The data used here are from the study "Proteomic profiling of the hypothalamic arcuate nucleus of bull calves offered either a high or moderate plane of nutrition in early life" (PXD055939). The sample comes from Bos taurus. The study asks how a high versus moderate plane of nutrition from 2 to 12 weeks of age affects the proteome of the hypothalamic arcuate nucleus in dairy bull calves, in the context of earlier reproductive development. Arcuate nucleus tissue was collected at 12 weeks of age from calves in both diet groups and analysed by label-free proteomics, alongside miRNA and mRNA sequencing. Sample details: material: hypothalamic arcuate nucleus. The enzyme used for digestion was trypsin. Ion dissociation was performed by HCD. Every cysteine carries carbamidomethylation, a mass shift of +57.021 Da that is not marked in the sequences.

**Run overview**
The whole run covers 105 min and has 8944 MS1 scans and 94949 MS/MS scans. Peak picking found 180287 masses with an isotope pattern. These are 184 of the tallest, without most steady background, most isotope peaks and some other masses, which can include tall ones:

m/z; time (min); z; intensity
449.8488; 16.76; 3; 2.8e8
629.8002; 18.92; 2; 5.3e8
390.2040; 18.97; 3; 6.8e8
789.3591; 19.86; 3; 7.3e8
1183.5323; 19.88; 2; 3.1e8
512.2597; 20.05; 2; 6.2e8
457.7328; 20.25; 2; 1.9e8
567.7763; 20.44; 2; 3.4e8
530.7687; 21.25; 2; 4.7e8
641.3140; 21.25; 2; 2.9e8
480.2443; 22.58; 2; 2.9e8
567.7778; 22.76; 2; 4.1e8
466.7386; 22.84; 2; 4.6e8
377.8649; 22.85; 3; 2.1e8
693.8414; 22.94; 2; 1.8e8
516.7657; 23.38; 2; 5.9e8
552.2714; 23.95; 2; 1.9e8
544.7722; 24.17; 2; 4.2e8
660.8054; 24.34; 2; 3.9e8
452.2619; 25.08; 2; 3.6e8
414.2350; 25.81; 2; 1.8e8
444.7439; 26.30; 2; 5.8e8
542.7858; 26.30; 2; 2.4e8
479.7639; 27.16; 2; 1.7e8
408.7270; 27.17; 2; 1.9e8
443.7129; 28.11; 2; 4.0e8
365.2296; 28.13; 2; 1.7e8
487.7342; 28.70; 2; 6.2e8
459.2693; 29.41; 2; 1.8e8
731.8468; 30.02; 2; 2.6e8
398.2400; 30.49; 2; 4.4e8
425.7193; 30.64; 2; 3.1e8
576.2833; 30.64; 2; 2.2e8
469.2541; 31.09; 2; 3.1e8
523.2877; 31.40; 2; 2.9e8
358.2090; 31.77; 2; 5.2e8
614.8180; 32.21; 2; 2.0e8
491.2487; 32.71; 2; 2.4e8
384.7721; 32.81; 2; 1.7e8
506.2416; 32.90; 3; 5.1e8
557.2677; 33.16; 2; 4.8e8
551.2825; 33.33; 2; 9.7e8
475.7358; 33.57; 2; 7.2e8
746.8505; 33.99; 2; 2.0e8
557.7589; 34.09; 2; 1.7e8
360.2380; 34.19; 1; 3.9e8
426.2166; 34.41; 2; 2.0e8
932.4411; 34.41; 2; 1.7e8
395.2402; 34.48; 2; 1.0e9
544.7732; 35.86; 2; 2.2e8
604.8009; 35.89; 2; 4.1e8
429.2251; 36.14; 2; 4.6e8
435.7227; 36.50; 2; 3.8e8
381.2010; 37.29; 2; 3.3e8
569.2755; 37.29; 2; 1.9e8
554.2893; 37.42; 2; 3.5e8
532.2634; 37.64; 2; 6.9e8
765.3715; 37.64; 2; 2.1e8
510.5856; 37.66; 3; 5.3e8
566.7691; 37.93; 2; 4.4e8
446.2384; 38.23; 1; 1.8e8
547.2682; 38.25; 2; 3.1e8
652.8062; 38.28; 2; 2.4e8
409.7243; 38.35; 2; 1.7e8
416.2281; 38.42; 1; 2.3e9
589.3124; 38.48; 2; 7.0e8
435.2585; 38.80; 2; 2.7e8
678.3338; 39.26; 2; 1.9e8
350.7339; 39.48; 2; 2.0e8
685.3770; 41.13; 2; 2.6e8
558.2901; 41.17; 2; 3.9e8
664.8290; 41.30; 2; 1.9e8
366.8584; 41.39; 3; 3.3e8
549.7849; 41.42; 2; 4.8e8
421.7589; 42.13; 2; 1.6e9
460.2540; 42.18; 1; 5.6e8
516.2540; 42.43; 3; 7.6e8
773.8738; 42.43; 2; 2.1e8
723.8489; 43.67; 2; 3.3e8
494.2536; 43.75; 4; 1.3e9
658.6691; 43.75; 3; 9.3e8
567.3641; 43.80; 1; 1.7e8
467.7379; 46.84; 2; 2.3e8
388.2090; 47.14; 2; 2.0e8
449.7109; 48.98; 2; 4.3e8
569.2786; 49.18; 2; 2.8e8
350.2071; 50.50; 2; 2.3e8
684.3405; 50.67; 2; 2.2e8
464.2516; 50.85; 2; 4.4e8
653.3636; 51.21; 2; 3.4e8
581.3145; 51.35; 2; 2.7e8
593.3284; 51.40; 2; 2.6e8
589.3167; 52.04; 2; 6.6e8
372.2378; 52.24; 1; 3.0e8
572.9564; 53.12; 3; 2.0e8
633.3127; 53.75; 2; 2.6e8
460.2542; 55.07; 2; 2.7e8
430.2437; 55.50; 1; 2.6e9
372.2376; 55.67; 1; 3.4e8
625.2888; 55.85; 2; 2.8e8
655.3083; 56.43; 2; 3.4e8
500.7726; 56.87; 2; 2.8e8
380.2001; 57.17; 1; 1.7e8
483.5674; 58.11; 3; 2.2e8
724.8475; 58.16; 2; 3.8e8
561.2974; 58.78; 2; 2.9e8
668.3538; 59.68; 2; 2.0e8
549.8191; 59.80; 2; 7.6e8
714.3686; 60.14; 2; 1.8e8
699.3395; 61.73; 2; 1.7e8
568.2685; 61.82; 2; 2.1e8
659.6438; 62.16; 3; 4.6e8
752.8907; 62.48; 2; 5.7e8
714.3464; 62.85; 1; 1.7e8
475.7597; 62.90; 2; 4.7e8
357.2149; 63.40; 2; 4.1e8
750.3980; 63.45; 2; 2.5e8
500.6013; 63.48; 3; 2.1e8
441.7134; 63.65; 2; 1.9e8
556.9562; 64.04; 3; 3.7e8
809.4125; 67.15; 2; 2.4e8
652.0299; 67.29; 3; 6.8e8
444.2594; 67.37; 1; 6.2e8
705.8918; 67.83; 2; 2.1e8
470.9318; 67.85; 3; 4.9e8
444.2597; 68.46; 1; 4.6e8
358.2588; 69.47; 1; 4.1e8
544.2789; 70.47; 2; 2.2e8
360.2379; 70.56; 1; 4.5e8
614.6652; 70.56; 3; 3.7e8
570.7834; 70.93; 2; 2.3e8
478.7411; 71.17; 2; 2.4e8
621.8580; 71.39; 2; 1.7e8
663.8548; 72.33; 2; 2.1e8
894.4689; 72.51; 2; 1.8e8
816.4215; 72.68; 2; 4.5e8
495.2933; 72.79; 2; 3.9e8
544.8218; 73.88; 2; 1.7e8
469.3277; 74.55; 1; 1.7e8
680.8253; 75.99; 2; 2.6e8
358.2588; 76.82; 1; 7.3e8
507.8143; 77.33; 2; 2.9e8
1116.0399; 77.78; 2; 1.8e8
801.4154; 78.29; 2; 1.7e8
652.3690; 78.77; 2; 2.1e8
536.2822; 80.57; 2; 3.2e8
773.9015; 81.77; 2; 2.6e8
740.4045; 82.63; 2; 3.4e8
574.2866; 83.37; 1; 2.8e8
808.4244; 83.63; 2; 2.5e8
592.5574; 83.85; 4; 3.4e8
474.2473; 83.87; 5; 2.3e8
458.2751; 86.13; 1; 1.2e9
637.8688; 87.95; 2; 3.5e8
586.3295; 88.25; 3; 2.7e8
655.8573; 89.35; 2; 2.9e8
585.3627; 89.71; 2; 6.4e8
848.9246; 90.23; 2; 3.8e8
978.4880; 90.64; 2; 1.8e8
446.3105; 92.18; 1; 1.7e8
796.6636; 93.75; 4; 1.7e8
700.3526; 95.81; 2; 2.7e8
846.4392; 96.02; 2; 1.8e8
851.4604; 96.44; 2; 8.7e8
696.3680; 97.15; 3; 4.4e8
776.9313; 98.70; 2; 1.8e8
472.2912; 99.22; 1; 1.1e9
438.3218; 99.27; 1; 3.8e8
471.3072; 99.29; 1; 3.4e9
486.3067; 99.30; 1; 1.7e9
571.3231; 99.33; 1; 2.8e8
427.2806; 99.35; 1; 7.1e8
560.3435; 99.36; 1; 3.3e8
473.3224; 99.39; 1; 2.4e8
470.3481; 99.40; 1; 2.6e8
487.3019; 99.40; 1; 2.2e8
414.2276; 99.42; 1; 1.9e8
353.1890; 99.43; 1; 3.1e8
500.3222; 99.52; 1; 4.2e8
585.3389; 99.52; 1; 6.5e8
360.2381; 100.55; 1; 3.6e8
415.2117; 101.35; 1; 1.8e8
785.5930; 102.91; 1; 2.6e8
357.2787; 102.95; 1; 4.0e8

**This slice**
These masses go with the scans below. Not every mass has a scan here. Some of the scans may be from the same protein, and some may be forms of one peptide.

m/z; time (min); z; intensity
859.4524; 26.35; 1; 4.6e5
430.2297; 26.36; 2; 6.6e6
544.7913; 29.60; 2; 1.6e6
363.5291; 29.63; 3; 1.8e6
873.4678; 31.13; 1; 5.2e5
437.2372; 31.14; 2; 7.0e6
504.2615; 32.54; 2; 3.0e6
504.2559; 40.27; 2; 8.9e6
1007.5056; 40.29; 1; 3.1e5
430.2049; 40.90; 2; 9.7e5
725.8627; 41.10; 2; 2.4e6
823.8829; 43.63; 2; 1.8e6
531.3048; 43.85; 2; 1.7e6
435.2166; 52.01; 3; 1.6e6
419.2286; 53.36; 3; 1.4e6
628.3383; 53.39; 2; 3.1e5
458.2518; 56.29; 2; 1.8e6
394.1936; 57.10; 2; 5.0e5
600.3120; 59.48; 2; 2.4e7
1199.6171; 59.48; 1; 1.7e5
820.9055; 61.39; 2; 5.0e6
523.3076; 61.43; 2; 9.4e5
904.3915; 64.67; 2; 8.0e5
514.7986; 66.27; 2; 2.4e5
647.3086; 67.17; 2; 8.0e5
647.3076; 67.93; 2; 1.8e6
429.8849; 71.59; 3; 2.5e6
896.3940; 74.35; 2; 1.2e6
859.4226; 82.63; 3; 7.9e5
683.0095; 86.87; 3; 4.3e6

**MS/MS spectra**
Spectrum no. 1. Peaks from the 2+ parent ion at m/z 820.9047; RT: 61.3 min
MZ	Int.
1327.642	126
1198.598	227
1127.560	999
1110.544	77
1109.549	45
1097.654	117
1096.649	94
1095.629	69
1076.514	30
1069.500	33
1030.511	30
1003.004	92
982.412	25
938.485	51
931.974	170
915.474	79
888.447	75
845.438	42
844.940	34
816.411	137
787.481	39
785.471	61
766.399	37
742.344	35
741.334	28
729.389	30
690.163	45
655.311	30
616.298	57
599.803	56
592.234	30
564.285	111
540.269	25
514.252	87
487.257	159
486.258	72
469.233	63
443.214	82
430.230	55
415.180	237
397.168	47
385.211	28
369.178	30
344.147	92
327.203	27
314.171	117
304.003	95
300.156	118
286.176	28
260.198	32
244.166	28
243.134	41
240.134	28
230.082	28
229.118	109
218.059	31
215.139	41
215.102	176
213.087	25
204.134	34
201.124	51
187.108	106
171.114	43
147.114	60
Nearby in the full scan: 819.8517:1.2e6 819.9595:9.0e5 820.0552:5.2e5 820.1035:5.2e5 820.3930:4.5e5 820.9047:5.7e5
Ions assigned:
mz,ion
147.11,y1
204.13,y2
430.23,y4
487.26,y5
616.30,y6
729.39,y7
816.41,y8
915.47,y9
1030.51,y10
1127.56,y11
564.29,y11(2+)
1198.60,y12
599.80,y12(2+)
1327.64,y13
215.10,b2
314.17,b3
443.21,b4
514.25,b5
469.23,y5-H2O
1109.55,y11-H2O
1110.54,y11-NH3
655.31,y13-H2O(2+)
187.11,a2
286.18,a3
486.26,a5
201.12,int SL
213.09,int PD
215.14,int LE-CO
229.12,int VE
243.13,int LE
300.16,int VEA
344.15,int DVE
Suggested sequence: VDVEAPDVSLEGPEGK [very strong, 99%]
From: AHNAK nucleoprotein (AHNAK, A0A3Q1NE82)

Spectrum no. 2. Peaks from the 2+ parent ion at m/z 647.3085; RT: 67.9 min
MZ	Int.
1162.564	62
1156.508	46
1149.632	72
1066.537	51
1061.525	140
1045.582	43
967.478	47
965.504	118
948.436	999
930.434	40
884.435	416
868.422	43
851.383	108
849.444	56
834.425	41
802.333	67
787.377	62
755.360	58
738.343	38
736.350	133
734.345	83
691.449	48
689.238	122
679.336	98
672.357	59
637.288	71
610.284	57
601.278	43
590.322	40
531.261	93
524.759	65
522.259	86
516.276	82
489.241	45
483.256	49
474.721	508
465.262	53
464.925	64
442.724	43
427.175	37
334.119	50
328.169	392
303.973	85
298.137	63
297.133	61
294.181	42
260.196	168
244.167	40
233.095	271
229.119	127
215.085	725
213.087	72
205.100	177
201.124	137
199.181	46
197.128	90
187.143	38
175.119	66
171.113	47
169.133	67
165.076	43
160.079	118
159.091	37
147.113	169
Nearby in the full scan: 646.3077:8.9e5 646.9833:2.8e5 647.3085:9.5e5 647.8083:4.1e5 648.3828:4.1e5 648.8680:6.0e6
Ions assigned:
mz,ion
147.11,y1
260.20,y2
522.26,y4
637.29,y5
736.35,y6
851.38,y7
948.44,y8
474.72,y8(2+)
1061.53,y9
531.26,y9(2+)
1162.56,y10
233.10,b2
672.36,y6-CH4SO
884.44,y8-CH4SO
930.43,y8-H2O
442.72,y8-CH4SO(2+)
215.09,b2-H2O
328.17,b3-H2O
205.10,a2
201.12,int DL-CO
213.09,int PD
229.12,int DL
Suggested sequence: MTLPDVDM[+15.9949]DLK [very strong, 99%]
From: AHNAK nucleoprotein (AHNAK, A0A3Q1NE82)

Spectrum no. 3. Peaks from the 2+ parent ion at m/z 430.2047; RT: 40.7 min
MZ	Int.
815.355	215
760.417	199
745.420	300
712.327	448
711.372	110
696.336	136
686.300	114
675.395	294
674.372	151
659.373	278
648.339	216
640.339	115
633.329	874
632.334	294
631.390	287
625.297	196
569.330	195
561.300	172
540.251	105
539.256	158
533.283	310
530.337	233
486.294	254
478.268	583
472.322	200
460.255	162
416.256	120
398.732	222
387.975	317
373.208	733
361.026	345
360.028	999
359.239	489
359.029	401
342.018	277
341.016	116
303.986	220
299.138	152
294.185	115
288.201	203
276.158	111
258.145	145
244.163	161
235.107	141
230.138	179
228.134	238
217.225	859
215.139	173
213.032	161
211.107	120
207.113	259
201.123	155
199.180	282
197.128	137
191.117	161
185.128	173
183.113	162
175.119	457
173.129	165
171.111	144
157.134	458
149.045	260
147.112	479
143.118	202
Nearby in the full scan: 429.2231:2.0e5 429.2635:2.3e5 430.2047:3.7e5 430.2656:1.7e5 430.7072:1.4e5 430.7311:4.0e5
Ions assigned:
mz,ion
147.11,y1
294.19,y2
478.27,y4
625.30,y5
712.33,y6
235.11,b2
460.26,y4-H2O
561.30,y5-CH4SO
207.11,a2
Suggested sequence: FSM[+15.9949]PSFK [strong, 90%]
From: AHNAK nucleoprotein (AHNAK, A0A3Q1NE82)

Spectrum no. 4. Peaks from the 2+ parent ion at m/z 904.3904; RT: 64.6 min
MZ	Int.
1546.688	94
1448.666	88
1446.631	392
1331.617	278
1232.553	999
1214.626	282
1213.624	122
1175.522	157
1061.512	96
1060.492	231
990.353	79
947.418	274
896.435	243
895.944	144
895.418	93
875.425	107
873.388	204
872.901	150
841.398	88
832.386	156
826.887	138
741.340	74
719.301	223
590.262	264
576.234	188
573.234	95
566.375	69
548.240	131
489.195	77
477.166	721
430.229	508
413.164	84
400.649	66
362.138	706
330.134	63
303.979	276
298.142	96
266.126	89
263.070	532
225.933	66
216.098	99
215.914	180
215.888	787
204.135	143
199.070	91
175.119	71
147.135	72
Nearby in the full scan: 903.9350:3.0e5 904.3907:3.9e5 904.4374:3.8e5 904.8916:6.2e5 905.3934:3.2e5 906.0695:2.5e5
Ions assigned:
mz,ion
204.14,y2
430.23,y4
590.26,y5
719.30,y6
832.39,y7
947.42,y8
1060.49,y9
1175.52,y10
1232.55,y11
1331.62,y12
1446.63,y13
263.07,b2
362.14,b3
477.17,b4
576.23,b5
573.23,y5-NH3
199.07,b2-CH4SO
298.14,b3-CH4SO
548.24,a5
Suggested sequence: M[+15.9949]DVDVGDIDIECPEGK [very strong, 99%]
From: AHNAK nucleoprotein (AHNAK, A0A3Q1NE82)

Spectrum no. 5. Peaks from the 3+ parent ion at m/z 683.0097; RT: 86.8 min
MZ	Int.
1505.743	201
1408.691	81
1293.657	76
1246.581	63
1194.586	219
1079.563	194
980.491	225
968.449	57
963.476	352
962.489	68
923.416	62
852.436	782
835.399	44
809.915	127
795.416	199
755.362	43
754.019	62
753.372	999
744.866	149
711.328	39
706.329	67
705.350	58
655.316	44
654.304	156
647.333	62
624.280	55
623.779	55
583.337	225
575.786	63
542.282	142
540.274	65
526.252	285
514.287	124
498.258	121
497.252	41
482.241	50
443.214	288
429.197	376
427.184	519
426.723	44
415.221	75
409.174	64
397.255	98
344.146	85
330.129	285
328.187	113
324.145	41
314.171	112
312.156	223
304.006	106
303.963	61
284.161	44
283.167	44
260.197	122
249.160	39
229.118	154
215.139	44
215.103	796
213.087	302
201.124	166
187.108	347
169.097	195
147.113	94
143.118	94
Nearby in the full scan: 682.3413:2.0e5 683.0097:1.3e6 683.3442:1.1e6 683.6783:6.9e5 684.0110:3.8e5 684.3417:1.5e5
Ions assigned:
mz,ion
147.11,y1
260.20,y2
397.26,y3
583.34,y4
795.42,y6
852.44,y7
426.72,y7(2+)
980.49,y8
1079.56,y9
1194.59,y10
1293.66,y11
647.33,y11(2+)
1408.69,y12
1505.74,y13
753.37,y13(2+)
809.92,y14(2+)
215.10,b2
314.17,b3
429.20,b4
542.28,b5
968.45,b9
962.49,y8-H2O
963.48,y8-NH3
482.24,y8-NH3(2+)
744.87,y13-NH3(2+)
187.11,a2
514.29,a5
201.12,int DI-CO
213.09,int PD
229.12,int DI
312.16,int PDV
324.15,int WH
328.19,int VDI
330.13,int DVD
427.18,int PDVD
443.21,int DVDI
526.25,int PDVDV
Suggested sequence: VDVDIPDVDVQGPDWHLK [strong, 90%]; else VDIDVPDVDVQGPDWHLK [very weak, 5%]
Another sequence also explains some of the peaks.
From: AHNAK nucleoprotein (AHNAK, A0A3Q1NE82)

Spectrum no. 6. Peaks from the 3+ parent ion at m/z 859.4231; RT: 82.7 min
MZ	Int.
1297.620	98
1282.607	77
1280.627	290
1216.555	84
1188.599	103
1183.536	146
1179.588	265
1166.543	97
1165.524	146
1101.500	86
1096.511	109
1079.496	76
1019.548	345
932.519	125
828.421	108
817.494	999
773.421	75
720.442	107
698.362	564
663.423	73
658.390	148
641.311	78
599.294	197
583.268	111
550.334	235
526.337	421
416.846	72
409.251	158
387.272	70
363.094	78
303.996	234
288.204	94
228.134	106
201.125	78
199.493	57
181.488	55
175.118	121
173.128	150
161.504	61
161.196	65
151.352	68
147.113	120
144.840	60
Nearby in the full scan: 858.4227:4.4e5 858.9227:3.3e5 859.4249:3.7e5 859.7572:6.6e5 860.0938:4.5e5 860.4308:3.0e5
Ions assigned:
mz,ion
175.12,y1
288.20,y2
387.27,y3
550.33,y4
663.42,y5
720.44,y6
817.49,y7
409.25,y7(2+)
932.52,y8
1019.55,y9
1179.59,y10
1280.63,y11
599.29,b5
698.36,b6
1096.51,b10
1183.54,b11
1165.52,b11-H2O
583.27,b11-H2O(2+)
173.13,int SL-CO
201.13,int SL
363.09,int CSD
Suggested sequence: YNAHLVPEDGSLTCSDPGIYVLR [very strong, 99%]
From: SEC14-like protein 2 (SEC14L2, P58875)

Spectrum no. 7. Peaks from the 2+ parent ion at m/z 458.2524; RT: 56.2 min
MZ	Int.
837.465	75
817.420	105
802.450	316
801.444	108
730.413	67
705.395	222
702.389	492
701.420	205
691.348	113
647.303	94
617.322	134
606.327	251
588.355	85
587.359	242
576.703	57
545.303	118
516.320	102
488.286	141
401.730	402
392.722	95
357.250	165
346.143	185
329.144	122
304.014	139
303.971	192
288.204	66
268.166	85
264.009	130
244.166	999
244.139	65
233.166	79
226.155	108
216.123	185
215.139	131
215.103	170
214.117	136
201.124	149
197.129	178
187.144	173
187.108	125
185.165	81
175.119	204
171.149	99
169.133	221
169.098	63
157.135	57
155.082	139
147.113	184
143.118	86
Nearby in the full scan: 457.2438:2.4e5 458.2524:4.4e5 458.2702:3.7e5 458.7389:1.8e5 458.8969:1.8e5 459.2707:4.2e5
Ions assigned:
mz,ion
147.11,y1
244.17,y2
357.25,y3
488.29,y4
587.36,y5
702.39,y6
801.44,y7
214.12,b3
329.14,b4
226.16,y2-H2O
392.72,y7-NH3(2+)
346.14,int DVM
Suggested sequence: GGVDVMLPK [very strong, 99%]
From: AHNAK nucleoprotein (AHNAK, A0A3Q1NE82)

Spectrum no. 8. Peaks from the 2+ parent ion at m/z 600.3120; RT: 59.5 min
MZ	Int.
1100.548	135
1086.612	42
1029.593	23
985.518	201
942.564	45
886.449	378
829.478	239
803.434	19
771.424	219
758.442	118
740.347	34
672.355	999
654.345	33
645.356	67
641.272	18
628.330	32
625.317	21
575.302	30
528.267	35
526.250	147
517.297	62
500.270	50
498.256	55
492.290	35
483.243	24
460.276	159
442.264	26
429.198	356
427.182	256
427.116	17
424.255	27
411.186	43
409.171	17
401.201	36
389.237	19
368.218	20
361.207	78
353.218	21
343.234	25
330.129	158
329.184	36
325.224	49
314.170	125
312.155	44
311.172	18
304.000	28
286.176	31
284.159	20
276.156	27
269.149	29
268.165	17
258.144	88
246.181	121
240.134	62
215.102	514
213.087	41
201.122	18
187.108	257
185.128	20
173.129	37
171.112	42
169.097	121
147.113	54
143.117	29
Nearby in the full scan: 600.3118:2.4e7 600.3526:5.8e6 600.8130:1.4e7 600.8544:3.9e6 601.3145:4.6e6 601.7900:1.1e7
Ions assigned:
mz,ion
147.11,y1
246.18,y2
361.21,y3
460.28,y4
575.30,y5
672.36,y6
771.42,y7
886.45,y8
985.52,y9
1100.55,y10
215.10,b2
314.17,b3
429.20,b4
528.27,b5
625.32,b6
740.35,b7
442.26,y4-H2O
654.35,y6-H2O
411.19,b4-H2O
187.11,a2
286.18,a3
401.20,a4
500.27,a5
213.09,int PD
312.16,int DVP
330.13,int DVD
427.18,int DVPD
526.25,int PDVDV
Suggested sequence: VDVDVPDVDVK [very strong, 99%]
From: AHNAK nucleoprotein (AHNAK, A0A3Q1NE82)

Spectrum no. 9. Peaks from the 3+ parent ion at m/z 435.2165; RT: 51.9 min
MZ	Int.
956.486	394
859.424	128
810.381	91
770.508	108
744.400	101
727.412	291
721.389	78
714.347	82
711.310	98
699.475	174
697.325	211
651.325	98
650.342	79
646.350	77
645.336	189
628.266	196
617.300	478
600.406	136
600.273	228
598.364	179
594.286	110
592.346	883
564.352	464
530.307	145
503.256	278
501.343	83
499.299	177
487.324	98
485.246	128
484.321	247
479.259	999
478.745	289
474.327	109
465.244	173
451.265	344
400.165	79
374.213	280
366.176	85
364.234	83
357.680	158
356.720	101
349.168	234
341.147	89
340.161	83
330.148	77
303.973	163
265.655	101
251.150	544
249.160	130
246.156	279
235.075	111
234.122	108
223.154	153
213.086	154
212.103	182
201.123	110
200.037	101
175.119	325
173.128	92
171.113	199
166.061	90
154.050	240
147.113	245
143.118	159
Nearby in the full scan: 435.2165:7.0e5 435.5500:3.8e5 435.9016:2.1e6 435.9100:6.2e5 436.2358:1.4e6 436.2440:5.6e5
Ions assigned:
mz,ion
147.11,y1
530.31,y4
265.66,y4(2+)
645.34,y5
744.40,y6
859.42,y7
956.49,y8
478.75,y8(2+)
201.12,b2
330.15,b3-H2O
173.13,a2
Suggested sequence: LSM[+15.9949]PDVDFHVK [strong, 90%]
From: AHNAK nucleoprotein (AHNAK, A0A3Q1NE82)
Further peaks fit a co-eluting peptide: IHIDLPNEQAR [z=3] - y1 175.12, y2 246.16, b2 251.15, b3 364.23, y3 374.21, b4 479.26, y4 503.26, b5 592.35, y5 617.30, y6 714.35

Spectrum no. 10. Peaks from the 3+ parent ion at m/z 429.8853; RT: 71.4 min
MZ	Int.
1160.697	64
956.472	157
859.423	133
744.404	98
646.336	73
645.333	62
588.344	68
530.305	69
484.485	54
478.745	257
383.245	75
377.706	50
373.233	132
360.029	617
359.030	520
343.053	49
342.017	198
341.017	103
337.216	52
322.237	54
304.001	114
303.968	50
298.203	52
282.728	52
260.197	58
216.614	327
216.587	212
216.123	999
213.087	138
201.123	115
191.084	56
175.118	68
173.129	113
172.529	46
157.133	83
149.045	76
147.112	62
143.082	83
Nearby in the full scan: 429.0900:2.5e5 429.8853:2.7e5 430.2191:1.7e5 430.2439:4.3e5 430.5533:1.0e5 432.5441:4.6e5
Relative to scan 9, this peptide measures about 15.99 Da lighter. Shared peaks include scan 9's b2, y1, y4, y5, y6, y7, y8 and y8(2+).
Ions assigned:
mz,ion
147.11,y1
383.25,y3
530.31,y4
645.33,y5
744.40,y6
859.42,y7
956.47,y8
478.75,y8(2+)
201.12,b2
173.13,a2
Suggested sequence: LSMPDVDFHVK [very strong, 99%]
From: AHNAK nucleoprotein (AHNAK, A0A3Q1NE82)

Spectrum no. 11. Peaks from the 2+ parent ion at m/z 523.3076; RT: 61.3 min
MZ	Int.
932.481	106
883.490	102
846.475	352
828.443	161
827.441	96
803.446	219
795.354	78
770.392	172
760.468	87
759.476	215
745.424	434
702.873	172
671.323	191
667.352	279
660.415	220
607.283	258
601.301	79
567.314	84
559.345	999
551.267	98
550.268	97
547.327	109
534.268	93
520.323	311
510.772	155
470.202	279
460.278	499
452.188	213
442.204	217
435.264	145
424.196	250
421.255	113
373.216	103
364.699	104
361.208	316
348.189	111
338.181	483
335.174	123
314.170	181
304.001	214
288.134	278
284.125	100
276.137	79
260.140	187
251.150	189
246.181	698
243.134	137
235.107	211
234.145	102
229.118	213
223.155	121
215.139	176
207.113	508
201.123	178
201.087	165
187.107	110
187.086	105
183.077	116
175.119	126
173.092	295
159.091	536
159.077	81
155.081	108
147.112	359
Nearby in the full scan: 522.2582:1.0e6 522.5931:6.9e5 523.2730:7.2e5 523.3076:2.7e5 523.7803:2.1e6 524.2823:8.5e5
Ions assigned:
mz,ion
147.11,y1
335.17,y3
547.33,y5
660.42,y6
759.48,y7
159.08,b2
Suggested sequence: ASQVLLVGMK [strong, 90%]
From: SUMO-activating enzyme subunit 1 (SAE1, A2VE14)
Further peaks fit a co-eluting peptide: HIGLVYSGMGPDYR [z=3] - y1 175.12, b2 251.15, y2 338.18, b4 421.26, b5 520.32, y5 607.28, b8 827.44

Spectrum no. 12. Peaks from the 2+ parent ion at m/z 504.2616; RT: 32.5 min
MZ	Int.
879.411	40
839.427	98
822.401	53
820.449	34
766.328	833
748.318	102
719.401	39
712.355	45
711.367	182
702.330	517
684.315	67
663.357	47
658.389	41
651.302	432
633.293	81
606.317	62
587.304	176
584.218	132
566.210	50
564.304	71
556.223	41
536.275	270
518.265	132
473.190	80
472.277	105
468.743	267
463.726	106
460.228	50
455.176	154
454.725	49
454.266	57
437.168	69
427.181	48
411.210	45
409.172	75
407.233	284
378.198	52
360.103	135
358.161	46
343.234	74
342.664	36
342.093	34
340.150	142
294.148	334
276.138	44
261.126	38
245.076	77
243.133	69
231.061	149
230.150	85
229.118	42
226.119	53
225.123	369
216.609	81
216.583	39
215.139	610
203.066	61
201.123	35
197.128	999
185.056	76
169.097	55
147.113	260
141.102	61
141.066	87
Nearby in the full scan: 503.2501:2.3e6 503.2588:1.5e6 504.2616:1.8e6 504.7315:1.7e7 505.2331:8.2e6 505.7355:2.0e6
Ions assigned:
mz,ion
147.11,y1
378.20,y4
564.30,y6
711.37,y7
839.43,y8
468.74,y9(2+)
169.10,b2
822.40,y8-NH3
411.21,y8-H2O(2+)
460.23,y9-NH3(2+)
141.10,a2
Suggested sequence: APQFSVSGSK [strong, 90%]
From: AHNAK nucleoprotein (AHNAK, A0A3Q1NE82)

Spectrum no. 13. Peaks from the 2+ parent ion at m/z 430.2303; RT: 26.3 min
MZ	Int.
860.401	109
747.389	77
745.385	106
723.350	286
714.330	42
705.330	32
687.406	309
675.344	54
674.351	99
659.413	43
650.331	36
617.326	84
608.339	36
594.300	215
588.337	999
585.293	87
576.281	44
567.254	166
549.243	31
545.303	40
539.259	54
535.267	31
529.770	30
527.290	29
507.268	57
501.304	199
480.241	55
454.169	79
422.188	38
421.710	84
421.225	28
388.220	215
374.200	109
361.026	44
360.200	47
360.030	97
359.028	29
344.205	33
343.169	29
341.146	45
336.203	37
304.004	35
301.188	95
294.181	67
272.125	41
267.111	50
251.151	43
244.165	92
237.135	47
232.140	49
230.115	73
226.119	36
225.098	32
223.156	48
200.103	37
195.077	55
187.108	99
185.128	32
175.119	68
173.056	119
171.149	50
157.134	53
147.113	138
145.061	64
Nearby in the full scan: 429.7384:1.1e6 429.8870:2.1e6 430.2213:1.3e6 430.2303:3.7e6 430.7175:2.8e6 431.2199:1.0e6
Ions assigned:
mz,ion
147.11,y1
244.17,y2
301.19,y3
388.22,y4
501.30,y5
588.34,y6
687.41,y7
344.21,y7(2+)
173.06,b2
272.13,b3
341.15,b4-H2O
145.06,a2
421.23,prec-H2O(2+)
187.11,int VS
Suggested sequence: GDVSISGPK [very strong, 99%]
From: AHNAK nucleoprotein (AHNAK, A0A3Q1NE82)
Further peaks fit a co-eluting peptide: TQVVHESFQGR [z=3] - y1 175.12, b2 230.12, y2 232.14, y3 360.20, y4 507.27, y5 594.30, y7 860.40

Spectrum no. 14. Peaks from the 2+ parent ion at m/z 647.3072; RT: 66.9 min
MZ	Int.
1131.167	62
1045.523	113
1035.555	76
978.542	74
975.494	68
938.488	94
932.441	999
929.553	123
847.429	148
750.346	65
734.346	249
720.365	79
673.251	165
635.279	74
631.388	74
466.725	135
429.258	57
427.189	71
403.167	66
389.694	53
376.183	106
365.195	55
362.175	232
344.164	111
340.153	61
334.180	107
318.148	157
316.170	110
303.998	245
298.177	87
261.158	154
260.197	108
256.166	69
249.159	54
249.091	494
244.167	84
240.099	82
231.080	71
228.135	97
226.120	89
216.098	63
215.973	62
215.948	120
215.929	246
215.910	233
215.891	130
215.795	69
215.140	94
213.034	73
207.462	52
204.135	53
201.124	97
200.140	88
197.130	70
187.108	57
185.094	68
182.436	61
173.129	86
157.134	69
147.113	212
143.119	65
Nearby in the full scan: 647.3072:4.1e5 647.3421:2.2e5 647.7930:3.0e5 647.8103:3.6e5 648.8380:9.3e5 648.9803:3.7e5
Ions assigned:
mz,ion
147.11,y1
260.20,y2
720.37,y6
932.44,y8
466.73,y8(2+)
1045.52,y9
249.09,b2
362.18,b3
185.09,b2-CH4SO
231.08,b2-H2O
298.18,b3-CH4SO
344.16,b3-H2O
334.18,a3
673.25,int PDVDMD
Suggested sequence: M[+15.9949]TLPDVDMDLK [very strong, 99%]
From: AHNAK nucleoprotein (AHNAK, A0A3Q1NE82)

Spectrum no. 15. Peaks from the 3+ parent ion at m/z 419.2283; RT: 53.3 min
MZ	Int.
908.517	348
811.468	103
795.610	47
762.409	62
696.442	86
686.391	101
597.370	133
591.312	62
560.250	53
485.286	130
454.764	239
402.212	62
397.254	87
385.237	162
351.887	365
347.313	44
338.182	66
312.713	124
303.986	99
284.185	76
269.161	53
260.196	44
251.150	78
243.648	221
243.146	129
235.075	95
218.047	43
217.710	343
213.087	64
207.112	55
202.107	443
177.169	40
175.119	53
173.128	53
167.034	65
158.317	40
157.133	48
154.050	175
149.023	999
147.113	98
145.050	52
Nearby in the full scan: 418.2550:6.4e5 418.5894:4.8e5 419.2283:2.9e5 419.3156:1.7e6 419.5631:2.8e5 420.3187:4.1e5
Ions assigned:
mz,ion
147.11,y1
260.20,y2
397.25,y3
597.37,y5
696.44,y6
811.47,y7
908.52,y8
454.76,y8(2+)
173.13,a2
338.18,int SLH
Suggested sequence: ISM[+15.9949]PDVSLHLK [very strong, 99%]
From: AHNAK nucleoprotein (AHNAK, A0A3Q1NE82)

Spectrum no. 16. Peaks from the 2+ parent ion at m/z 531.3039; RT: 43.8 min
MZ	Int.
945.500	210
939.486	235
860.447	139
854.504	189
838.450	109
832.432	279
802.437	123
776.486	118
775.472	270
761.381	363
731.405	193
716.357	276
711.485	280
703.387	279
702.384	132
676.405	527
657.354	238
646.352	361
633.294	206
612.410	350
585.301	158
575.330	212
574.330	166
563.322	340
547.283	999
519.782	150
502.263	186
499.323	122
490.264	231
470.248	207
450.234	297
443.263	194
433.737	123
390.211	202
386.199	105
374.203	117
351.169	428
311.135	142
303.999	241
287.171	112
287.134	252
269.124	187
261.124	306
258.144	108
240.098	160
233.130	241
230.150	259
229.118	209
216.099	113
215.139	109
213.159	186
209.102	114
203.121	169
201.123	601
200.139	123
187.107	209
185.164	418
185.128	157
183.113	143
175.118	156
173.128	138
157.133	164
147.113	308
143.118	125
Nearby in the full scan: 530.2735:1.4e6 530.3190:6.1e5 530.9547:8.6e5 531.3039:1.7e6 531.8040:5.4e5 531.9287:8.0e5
Compared with scan 11, this peptide measures about 15.99 Da heavier. Recurring here: scan 11's y1. Moved by the same mass: scan 11's y3 to 351.17, y5 to 563.32, y6 to 676.41, y7 to 775.47.
Ions assigned:
mz,ion
147.11,y1
351.17,y3
450.23,y4
563.32,y5
676.41,y6
775.47,y7
287.13,b3
386.20,b4
287.17,y3-CH4SO
499.32,y5-CH4SO
612.41,y6-CH4SO
269.12,b3-H2O
Suggested sequence: ASQVLLVGM[+15.9949]K [very strong, 99%]
From: SUMO-activating enzyme subunit 1 (SAE1, A2VE14)
Further peaks fit a co-eluting peptide: TKPYIQVDVGGGQTK [z=3] - b2 230.15, b4 490.26, y6 547.28, y7 646.35, b6 731.41, y8 761.38, y9 860.45, b8 945.50

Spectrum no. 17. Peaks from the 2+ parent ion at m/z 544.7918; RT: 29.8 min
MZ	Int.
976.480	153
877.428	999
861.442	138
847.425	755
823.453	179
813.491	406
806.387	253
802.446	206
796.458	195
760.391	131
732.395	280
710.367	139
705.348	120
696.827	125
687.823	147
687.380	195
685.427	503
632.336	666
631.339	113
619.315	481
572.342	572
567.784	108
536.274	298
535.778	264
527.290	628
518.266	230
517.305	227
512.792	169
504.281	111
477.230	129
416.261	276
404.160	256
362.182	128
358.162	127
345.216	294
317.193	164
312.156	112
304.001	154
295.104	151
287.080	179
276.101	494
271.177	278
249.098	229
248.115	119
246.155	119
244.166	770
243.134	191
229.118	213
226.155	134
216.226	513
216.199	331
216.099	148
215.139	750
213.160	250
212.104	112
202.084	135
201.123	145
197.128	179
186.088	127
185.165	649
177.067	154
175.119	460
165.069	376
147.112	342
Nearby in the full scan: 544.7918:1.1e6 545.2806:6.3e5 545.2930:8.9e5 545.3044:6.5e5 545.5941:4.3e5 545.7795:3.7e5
Ions assigned:
mz,ion
147.11,y1
244.17,y2
345.22,y3
572.34,y6
685.43,y7
813.49,y8
276.10,b2
404.16,b3
226.16,y2-H2O
796.46,y8-NH3
212.10,b2-CH4SO
512.79,prec-CH4SO(2+)
536.27,prec-NH3(2+)
Suggested sequence: M[+15.9949]QQLGAVTPK [very strong, 99%]
From: SEC14-like protein 2 (SEC14L2, P58875)

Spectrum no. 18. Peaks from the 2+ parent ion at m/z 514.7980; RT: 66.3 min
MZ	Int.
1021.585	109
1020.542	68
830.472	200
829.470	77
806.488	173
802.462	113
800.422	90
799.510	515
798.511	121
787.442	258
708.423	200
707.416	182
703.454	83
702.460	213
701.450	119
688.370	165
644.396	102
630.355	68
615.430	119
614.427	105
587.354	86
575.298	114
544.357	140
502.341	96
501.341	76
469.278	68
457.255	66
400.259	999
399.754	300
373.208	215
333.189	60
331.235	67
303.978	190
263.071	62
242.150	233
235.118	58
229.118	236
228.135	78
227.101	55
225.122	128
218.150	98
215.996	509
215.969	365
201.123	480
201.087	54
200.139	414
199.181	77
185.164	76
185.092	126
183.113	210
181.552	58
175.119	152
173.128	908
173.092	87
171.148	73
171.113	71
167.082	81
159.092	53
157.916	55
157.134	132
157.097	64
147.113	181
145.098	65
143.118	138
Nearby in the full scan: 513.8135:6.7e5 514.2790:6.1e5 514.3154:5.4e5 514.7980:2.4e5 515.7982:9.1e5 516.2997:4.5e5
Ions assigned:
mz,ion
147.11,y1
333.19,y2
575.30,y5
688.37,y6
787.44,y7
242.15,b2
225.12,b2-NH3
159.09,immonium W
Suggested sequence: IQVLGANWK [strong, 90%]
From: SEC14-like protein 2 (SEC14L2, P58875)
Further peaks fit a co-eluting peptide: IDPSLGIIAK [z=2] - y2 218.15, b2 229.12, y3 331.24, y5 501.34, y7 701.45, y8 798.51

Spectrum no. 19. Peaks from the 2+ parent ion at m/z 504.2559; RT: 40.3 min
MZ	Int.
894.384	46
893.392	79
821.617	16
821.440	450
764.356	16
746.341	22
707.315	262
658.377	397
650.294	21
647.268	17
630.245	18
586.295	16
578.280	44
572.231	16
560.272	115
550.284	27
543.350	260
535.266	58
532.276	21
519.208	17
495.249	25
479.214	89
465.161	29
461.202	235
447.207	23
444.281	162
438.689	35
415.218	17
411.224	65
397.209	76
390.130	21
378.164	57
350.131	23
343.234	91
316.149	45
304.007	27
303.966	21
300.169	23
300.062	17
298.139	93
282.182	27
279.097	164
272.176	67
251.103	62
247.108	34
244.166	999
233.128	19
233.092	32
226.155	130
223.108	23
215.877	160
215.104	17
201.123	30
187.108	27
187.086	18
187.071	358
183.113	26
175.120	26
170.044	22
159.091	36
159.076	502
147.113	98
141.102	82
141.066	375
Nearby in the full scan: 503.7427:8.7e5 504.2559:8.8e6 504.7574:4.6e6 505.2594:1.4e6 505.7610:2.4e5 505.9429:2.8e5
Ions assigned:
mz,ion
147.11,y1
244.17,y2
343.23,y3
444.28,y4
543.35,y5
272.18,y5(2+)
658.38,y6
821.44,y7
411.22,y7(2+)
187.07,b2
350.13,b3
465.16,b4
226.16,y2-H2O
647.27,b6-H2O
746.34,b7-H2O
159.08,a2
495.25,prec-H2O(2+)
183.11,int VT-H2O
187.11,int DV-CO
201.12,int VT
215.10,int DV
251.10,int YD-CO
279.10,int YD
298.14,int DVT-H2O
316.15,int DVT
378.16,int YDV
415.22,int DVTV
479.21,int YDVT
Suggested sequence: GEYDVTVPK [very strong, 99%]
From: AHNAK nucleoprotein (AHNAK, A0A3Q1NE82)

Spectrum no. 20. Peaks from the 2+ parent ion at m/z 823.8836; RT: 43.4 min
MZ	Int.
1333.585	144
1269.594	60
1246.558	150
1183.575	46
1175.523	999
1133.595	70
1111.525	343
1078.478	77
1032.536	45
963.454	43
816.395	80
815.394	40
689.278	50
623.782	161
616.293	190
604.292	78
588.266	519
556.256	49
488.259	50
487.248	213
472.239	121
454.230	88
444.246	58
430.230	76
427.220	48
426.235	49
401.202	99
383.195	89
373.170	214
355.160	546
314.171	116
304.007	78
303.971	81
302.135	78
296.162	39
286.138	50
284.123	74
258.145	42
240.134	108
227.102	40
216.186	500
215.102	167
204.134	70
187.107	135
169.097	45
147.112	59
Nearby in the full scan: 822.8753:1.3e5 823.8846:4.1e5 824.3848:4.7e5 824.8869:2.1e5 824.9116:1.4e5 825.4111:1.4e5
Ions assigned:
mz,ion
147.11,y1
204.13,y2
430.23,y4
487.25,y5
616.29,y6
963.45,y9
1078.48,y10
1175.52,y11
588.27,y11(2+)
1246.56,y12
623.78,y12(2+)
1333.59,y13
215.10,b2
314.17,b3
401.20,b4
472.24,b5
1111.53,y11-CH4SO
1269.59,y13-CH4SO
296.16,b3-H2O
383.20,b4-H2O
454.23,b5-H2O
187.11,a2
444.25,a5
169.10,int AP
227.10,int PE
240.13,int VSA-H2O
258.15,int VSA
284.12,int APD
302.14,int DVS
373.17,int DVSA
689.28,int PDM[+15.9949]SIE
Suggested sequence: VDVSAPDM[+15.9949]SIEGPEGK [very strong, 99%]
From: AHNAK nucleoprotein (AHNAK, A0A3Q1NE82)

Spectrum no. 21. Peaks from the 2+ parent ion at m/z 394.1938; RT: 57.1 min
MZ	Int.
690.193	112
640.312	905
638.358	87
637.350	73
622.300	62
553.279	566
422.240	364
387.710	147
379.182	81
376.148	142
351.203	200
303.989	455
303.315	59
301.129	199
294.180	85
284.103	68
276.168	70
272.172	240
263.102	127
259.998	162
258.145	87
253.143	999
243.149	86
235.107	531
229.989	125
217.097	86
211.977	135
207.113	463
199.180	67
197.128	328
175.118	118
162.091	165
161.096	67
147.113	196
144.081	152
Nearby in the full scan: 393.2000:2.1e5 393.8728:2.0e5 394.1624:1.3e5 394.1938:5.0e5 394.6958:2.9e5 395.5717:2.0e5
Ions assigned:
mz,ion
147.11,y1
294.18,y2
351.20,y3
422.24,y4
553.28,y5
640.31,y6
235.11,b2
276.17,y2-H2O
622.30,y6-H2O
217.10,b2-H2O
207.11,a2
Suggested sequence: FSMAGFK [very strong, 99%]
From: AHNAK nucleoprotein (AHNAK, A0A3Q1NE82)

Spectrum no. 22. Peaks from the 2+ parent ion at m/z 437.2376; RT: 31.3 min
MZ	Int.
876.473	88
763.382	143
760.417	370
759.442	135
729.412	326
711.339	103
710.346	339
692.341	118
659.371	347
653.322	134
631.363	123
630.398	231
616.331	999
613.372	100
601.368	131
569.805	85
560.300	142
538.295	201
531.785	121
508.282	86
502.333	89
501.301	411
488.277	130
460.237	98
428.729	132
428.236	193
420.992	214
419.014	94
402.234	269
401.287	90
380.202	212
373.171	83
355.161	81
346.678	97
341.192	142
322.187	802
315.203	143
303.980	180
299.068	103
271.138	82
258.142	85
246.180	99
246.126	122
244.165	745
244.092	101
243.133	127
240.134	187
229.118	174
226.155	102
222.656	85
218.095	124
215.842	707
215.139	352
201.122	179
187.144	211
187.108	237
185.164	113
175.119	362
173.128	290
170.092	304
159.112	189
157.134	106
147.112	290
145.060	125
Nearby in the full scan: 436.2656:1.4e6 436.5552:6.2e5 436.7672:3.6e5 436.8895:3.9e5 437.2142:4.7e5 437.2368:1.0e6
Ions assigned:
mz,ion
147.11,y1
244.17,y2
315.20,y3
402.23,y4
501.30,y5
616.33,y6
729.41,y7
145.06,b2
258.14,b3
373.17,b4
226.16,y2-H2O
240.13,b3-H2O
355.16,b4-H2O
Suggested sequence: GSLDVSAPK [very strong, 99%]
From: AHNAK nucleoprotein (AHNAK, A0A3Q1NE82)

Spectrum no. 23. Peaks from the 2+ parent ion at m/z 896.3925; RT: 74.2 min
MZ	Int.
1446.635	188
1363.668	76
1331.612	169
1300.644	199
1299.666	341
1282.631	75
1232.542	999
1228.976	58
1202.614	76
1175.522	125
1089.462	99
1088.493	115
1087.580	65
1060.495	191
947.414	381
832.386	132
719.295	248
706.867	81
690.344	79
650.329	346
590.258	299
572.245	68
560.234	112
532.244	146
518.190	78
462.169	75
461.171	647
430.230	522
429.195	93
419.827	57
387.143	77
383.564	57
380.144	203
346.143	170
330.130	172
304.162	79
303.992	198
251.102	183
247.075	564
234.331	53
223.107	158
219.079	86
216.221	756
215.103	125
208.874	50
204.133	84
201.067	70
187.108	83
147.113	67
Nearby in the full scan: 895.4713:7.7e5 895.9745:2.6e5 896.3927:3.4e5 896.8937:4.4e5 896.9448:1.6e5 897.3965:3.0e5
Against scan 4, this peptide measures about 16.00 Da lighter. Recurring here: scan 4's y6, y7, y8, y9, y10, y11, y12 and y13. Shifted by that mass: scan 4's b2 to 247.08, b3 to 346.14, b4 to 461.17, b5 to 560.23.
Ions assigned:
mz,ion
147.11,y1
204.13,y2
430.23,y4
590.26,y5
719.30,y6
832.39,y7
947.41,y8
1060.50,y9
1175.52,y10
1232.54,y11
1331.61,y12
1446.64,y13
247.08,b2
346.14,b3
461.17,b4
560.23,b5
187.11,y2-NH3
572.25,y5-H2O
219.08,a2
532.24,a5
215.10,int DV
330.13,int DVD
429.20,int DVDV
518.19,int DIEC
Suggested sequence: MDVDVGDIDIECPEGK [very strong, 99%]
From: AHNAK nucleoprotein (AHNAK, A0A3Q1NE82)

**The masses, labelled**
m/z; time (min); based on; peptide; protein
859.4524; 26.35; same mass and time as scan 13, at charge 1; GDVSISGPK; AHNAK
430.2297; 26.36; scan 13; GDVSISGPK; AHNAK
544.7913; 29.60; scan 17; M[+15.9949]QQLGAVTPK; SEC14L2
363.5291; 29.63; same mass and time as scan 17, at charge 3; M[+15.9949]QQLGAVTPK; SEC14L2
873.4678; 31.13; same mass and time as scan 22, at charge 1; GSLDVSAPK; AHNAK
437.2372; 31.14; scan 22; GSLDVSAPK; AHNAK
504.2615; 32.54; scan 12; APQFSVSGSK; AHNAK
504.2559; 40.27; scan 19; GEYDVTVPK; AHNAK
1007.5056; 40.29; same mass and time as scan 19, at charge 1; GEYDVTVPK; AHNAK
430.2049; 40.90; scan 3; FSM[+15.9949]PSFK; AHNAK
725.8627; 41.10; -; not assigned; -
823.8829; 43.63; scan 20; VDVSAPDM[+15.9949]SIEGPEGK; AHNAK
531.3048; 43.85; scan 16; ASQVLLVGM[+15.9949]K; SAE1
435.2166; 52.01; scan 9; LSM[+15.9949]PDVDFHVK; AHNAK
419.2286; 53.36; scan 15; ISM[+15.9949]PDVSLHLK; AHNAK
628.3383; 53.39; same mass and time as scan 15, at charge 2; ISM[+15.9949]PDVSLHLK; AHNAK
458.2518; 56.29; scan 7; GGVDVMLPK; AHNAK
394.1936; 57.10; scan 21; FSMAGFK; AHNAK
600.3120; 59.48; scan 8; VDVDVPDVDVK; AHNAK
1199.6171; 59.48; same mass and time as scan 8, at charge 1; VDVDVPDVDVK; AHNAK
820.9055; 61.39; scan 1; VDVEAPDVSLEGPEGK; AHNAK
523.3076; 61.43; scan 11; ASQVLLVGMK; SAE1
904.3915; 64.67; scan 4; M[+15.9949]DVDVGDIDIECPEGK; AHNAK
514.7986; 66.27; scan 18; IQVLGANWK; SEC14L2
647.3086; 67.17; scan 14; M[+15.9949]TLPDVDMDLK; AHNAK
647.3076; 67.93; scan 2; MTLPDVDM[+15.9949]DLK; AHNAK
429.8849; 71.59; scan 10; LSMPDVDFHVK; AHNAK
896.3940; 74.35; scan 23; MDVDVGDIDIECPEGK; AHNAK
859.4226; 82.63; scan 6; YNAHLVPEDGSLTCSDPGIYVLR; SEC14L2
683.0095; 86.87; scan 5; VDVDIPDVDVQGPDWHLK; AHNAK

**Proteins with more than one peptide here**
- Scans 1, 2, 3, 4, 5, 7, 8, 9, 10, 12, 13, 14, 15, 19, 20, 21, 22 and 23: 15 peptides of AHNAK nucleoprotein (AHNAK, A0A3Q1NE82). These scans cover residues 438-447, 587-595, 657-665, 699-709, 787-802, 836-844, 887-893, 1069-1079, 1085-1093, 1136-1142, 1238-1248, 1622-1639, 1709-1719, 1878-1893 and 2006-2021 of its 5640 residues.
- Scans 6, 17 and 18: 3 peptides of SEC14-like protein 2 (SEC14L2, P58875). These scans cover residues 217-225, 342-364 and 394-403 of its 403 residues.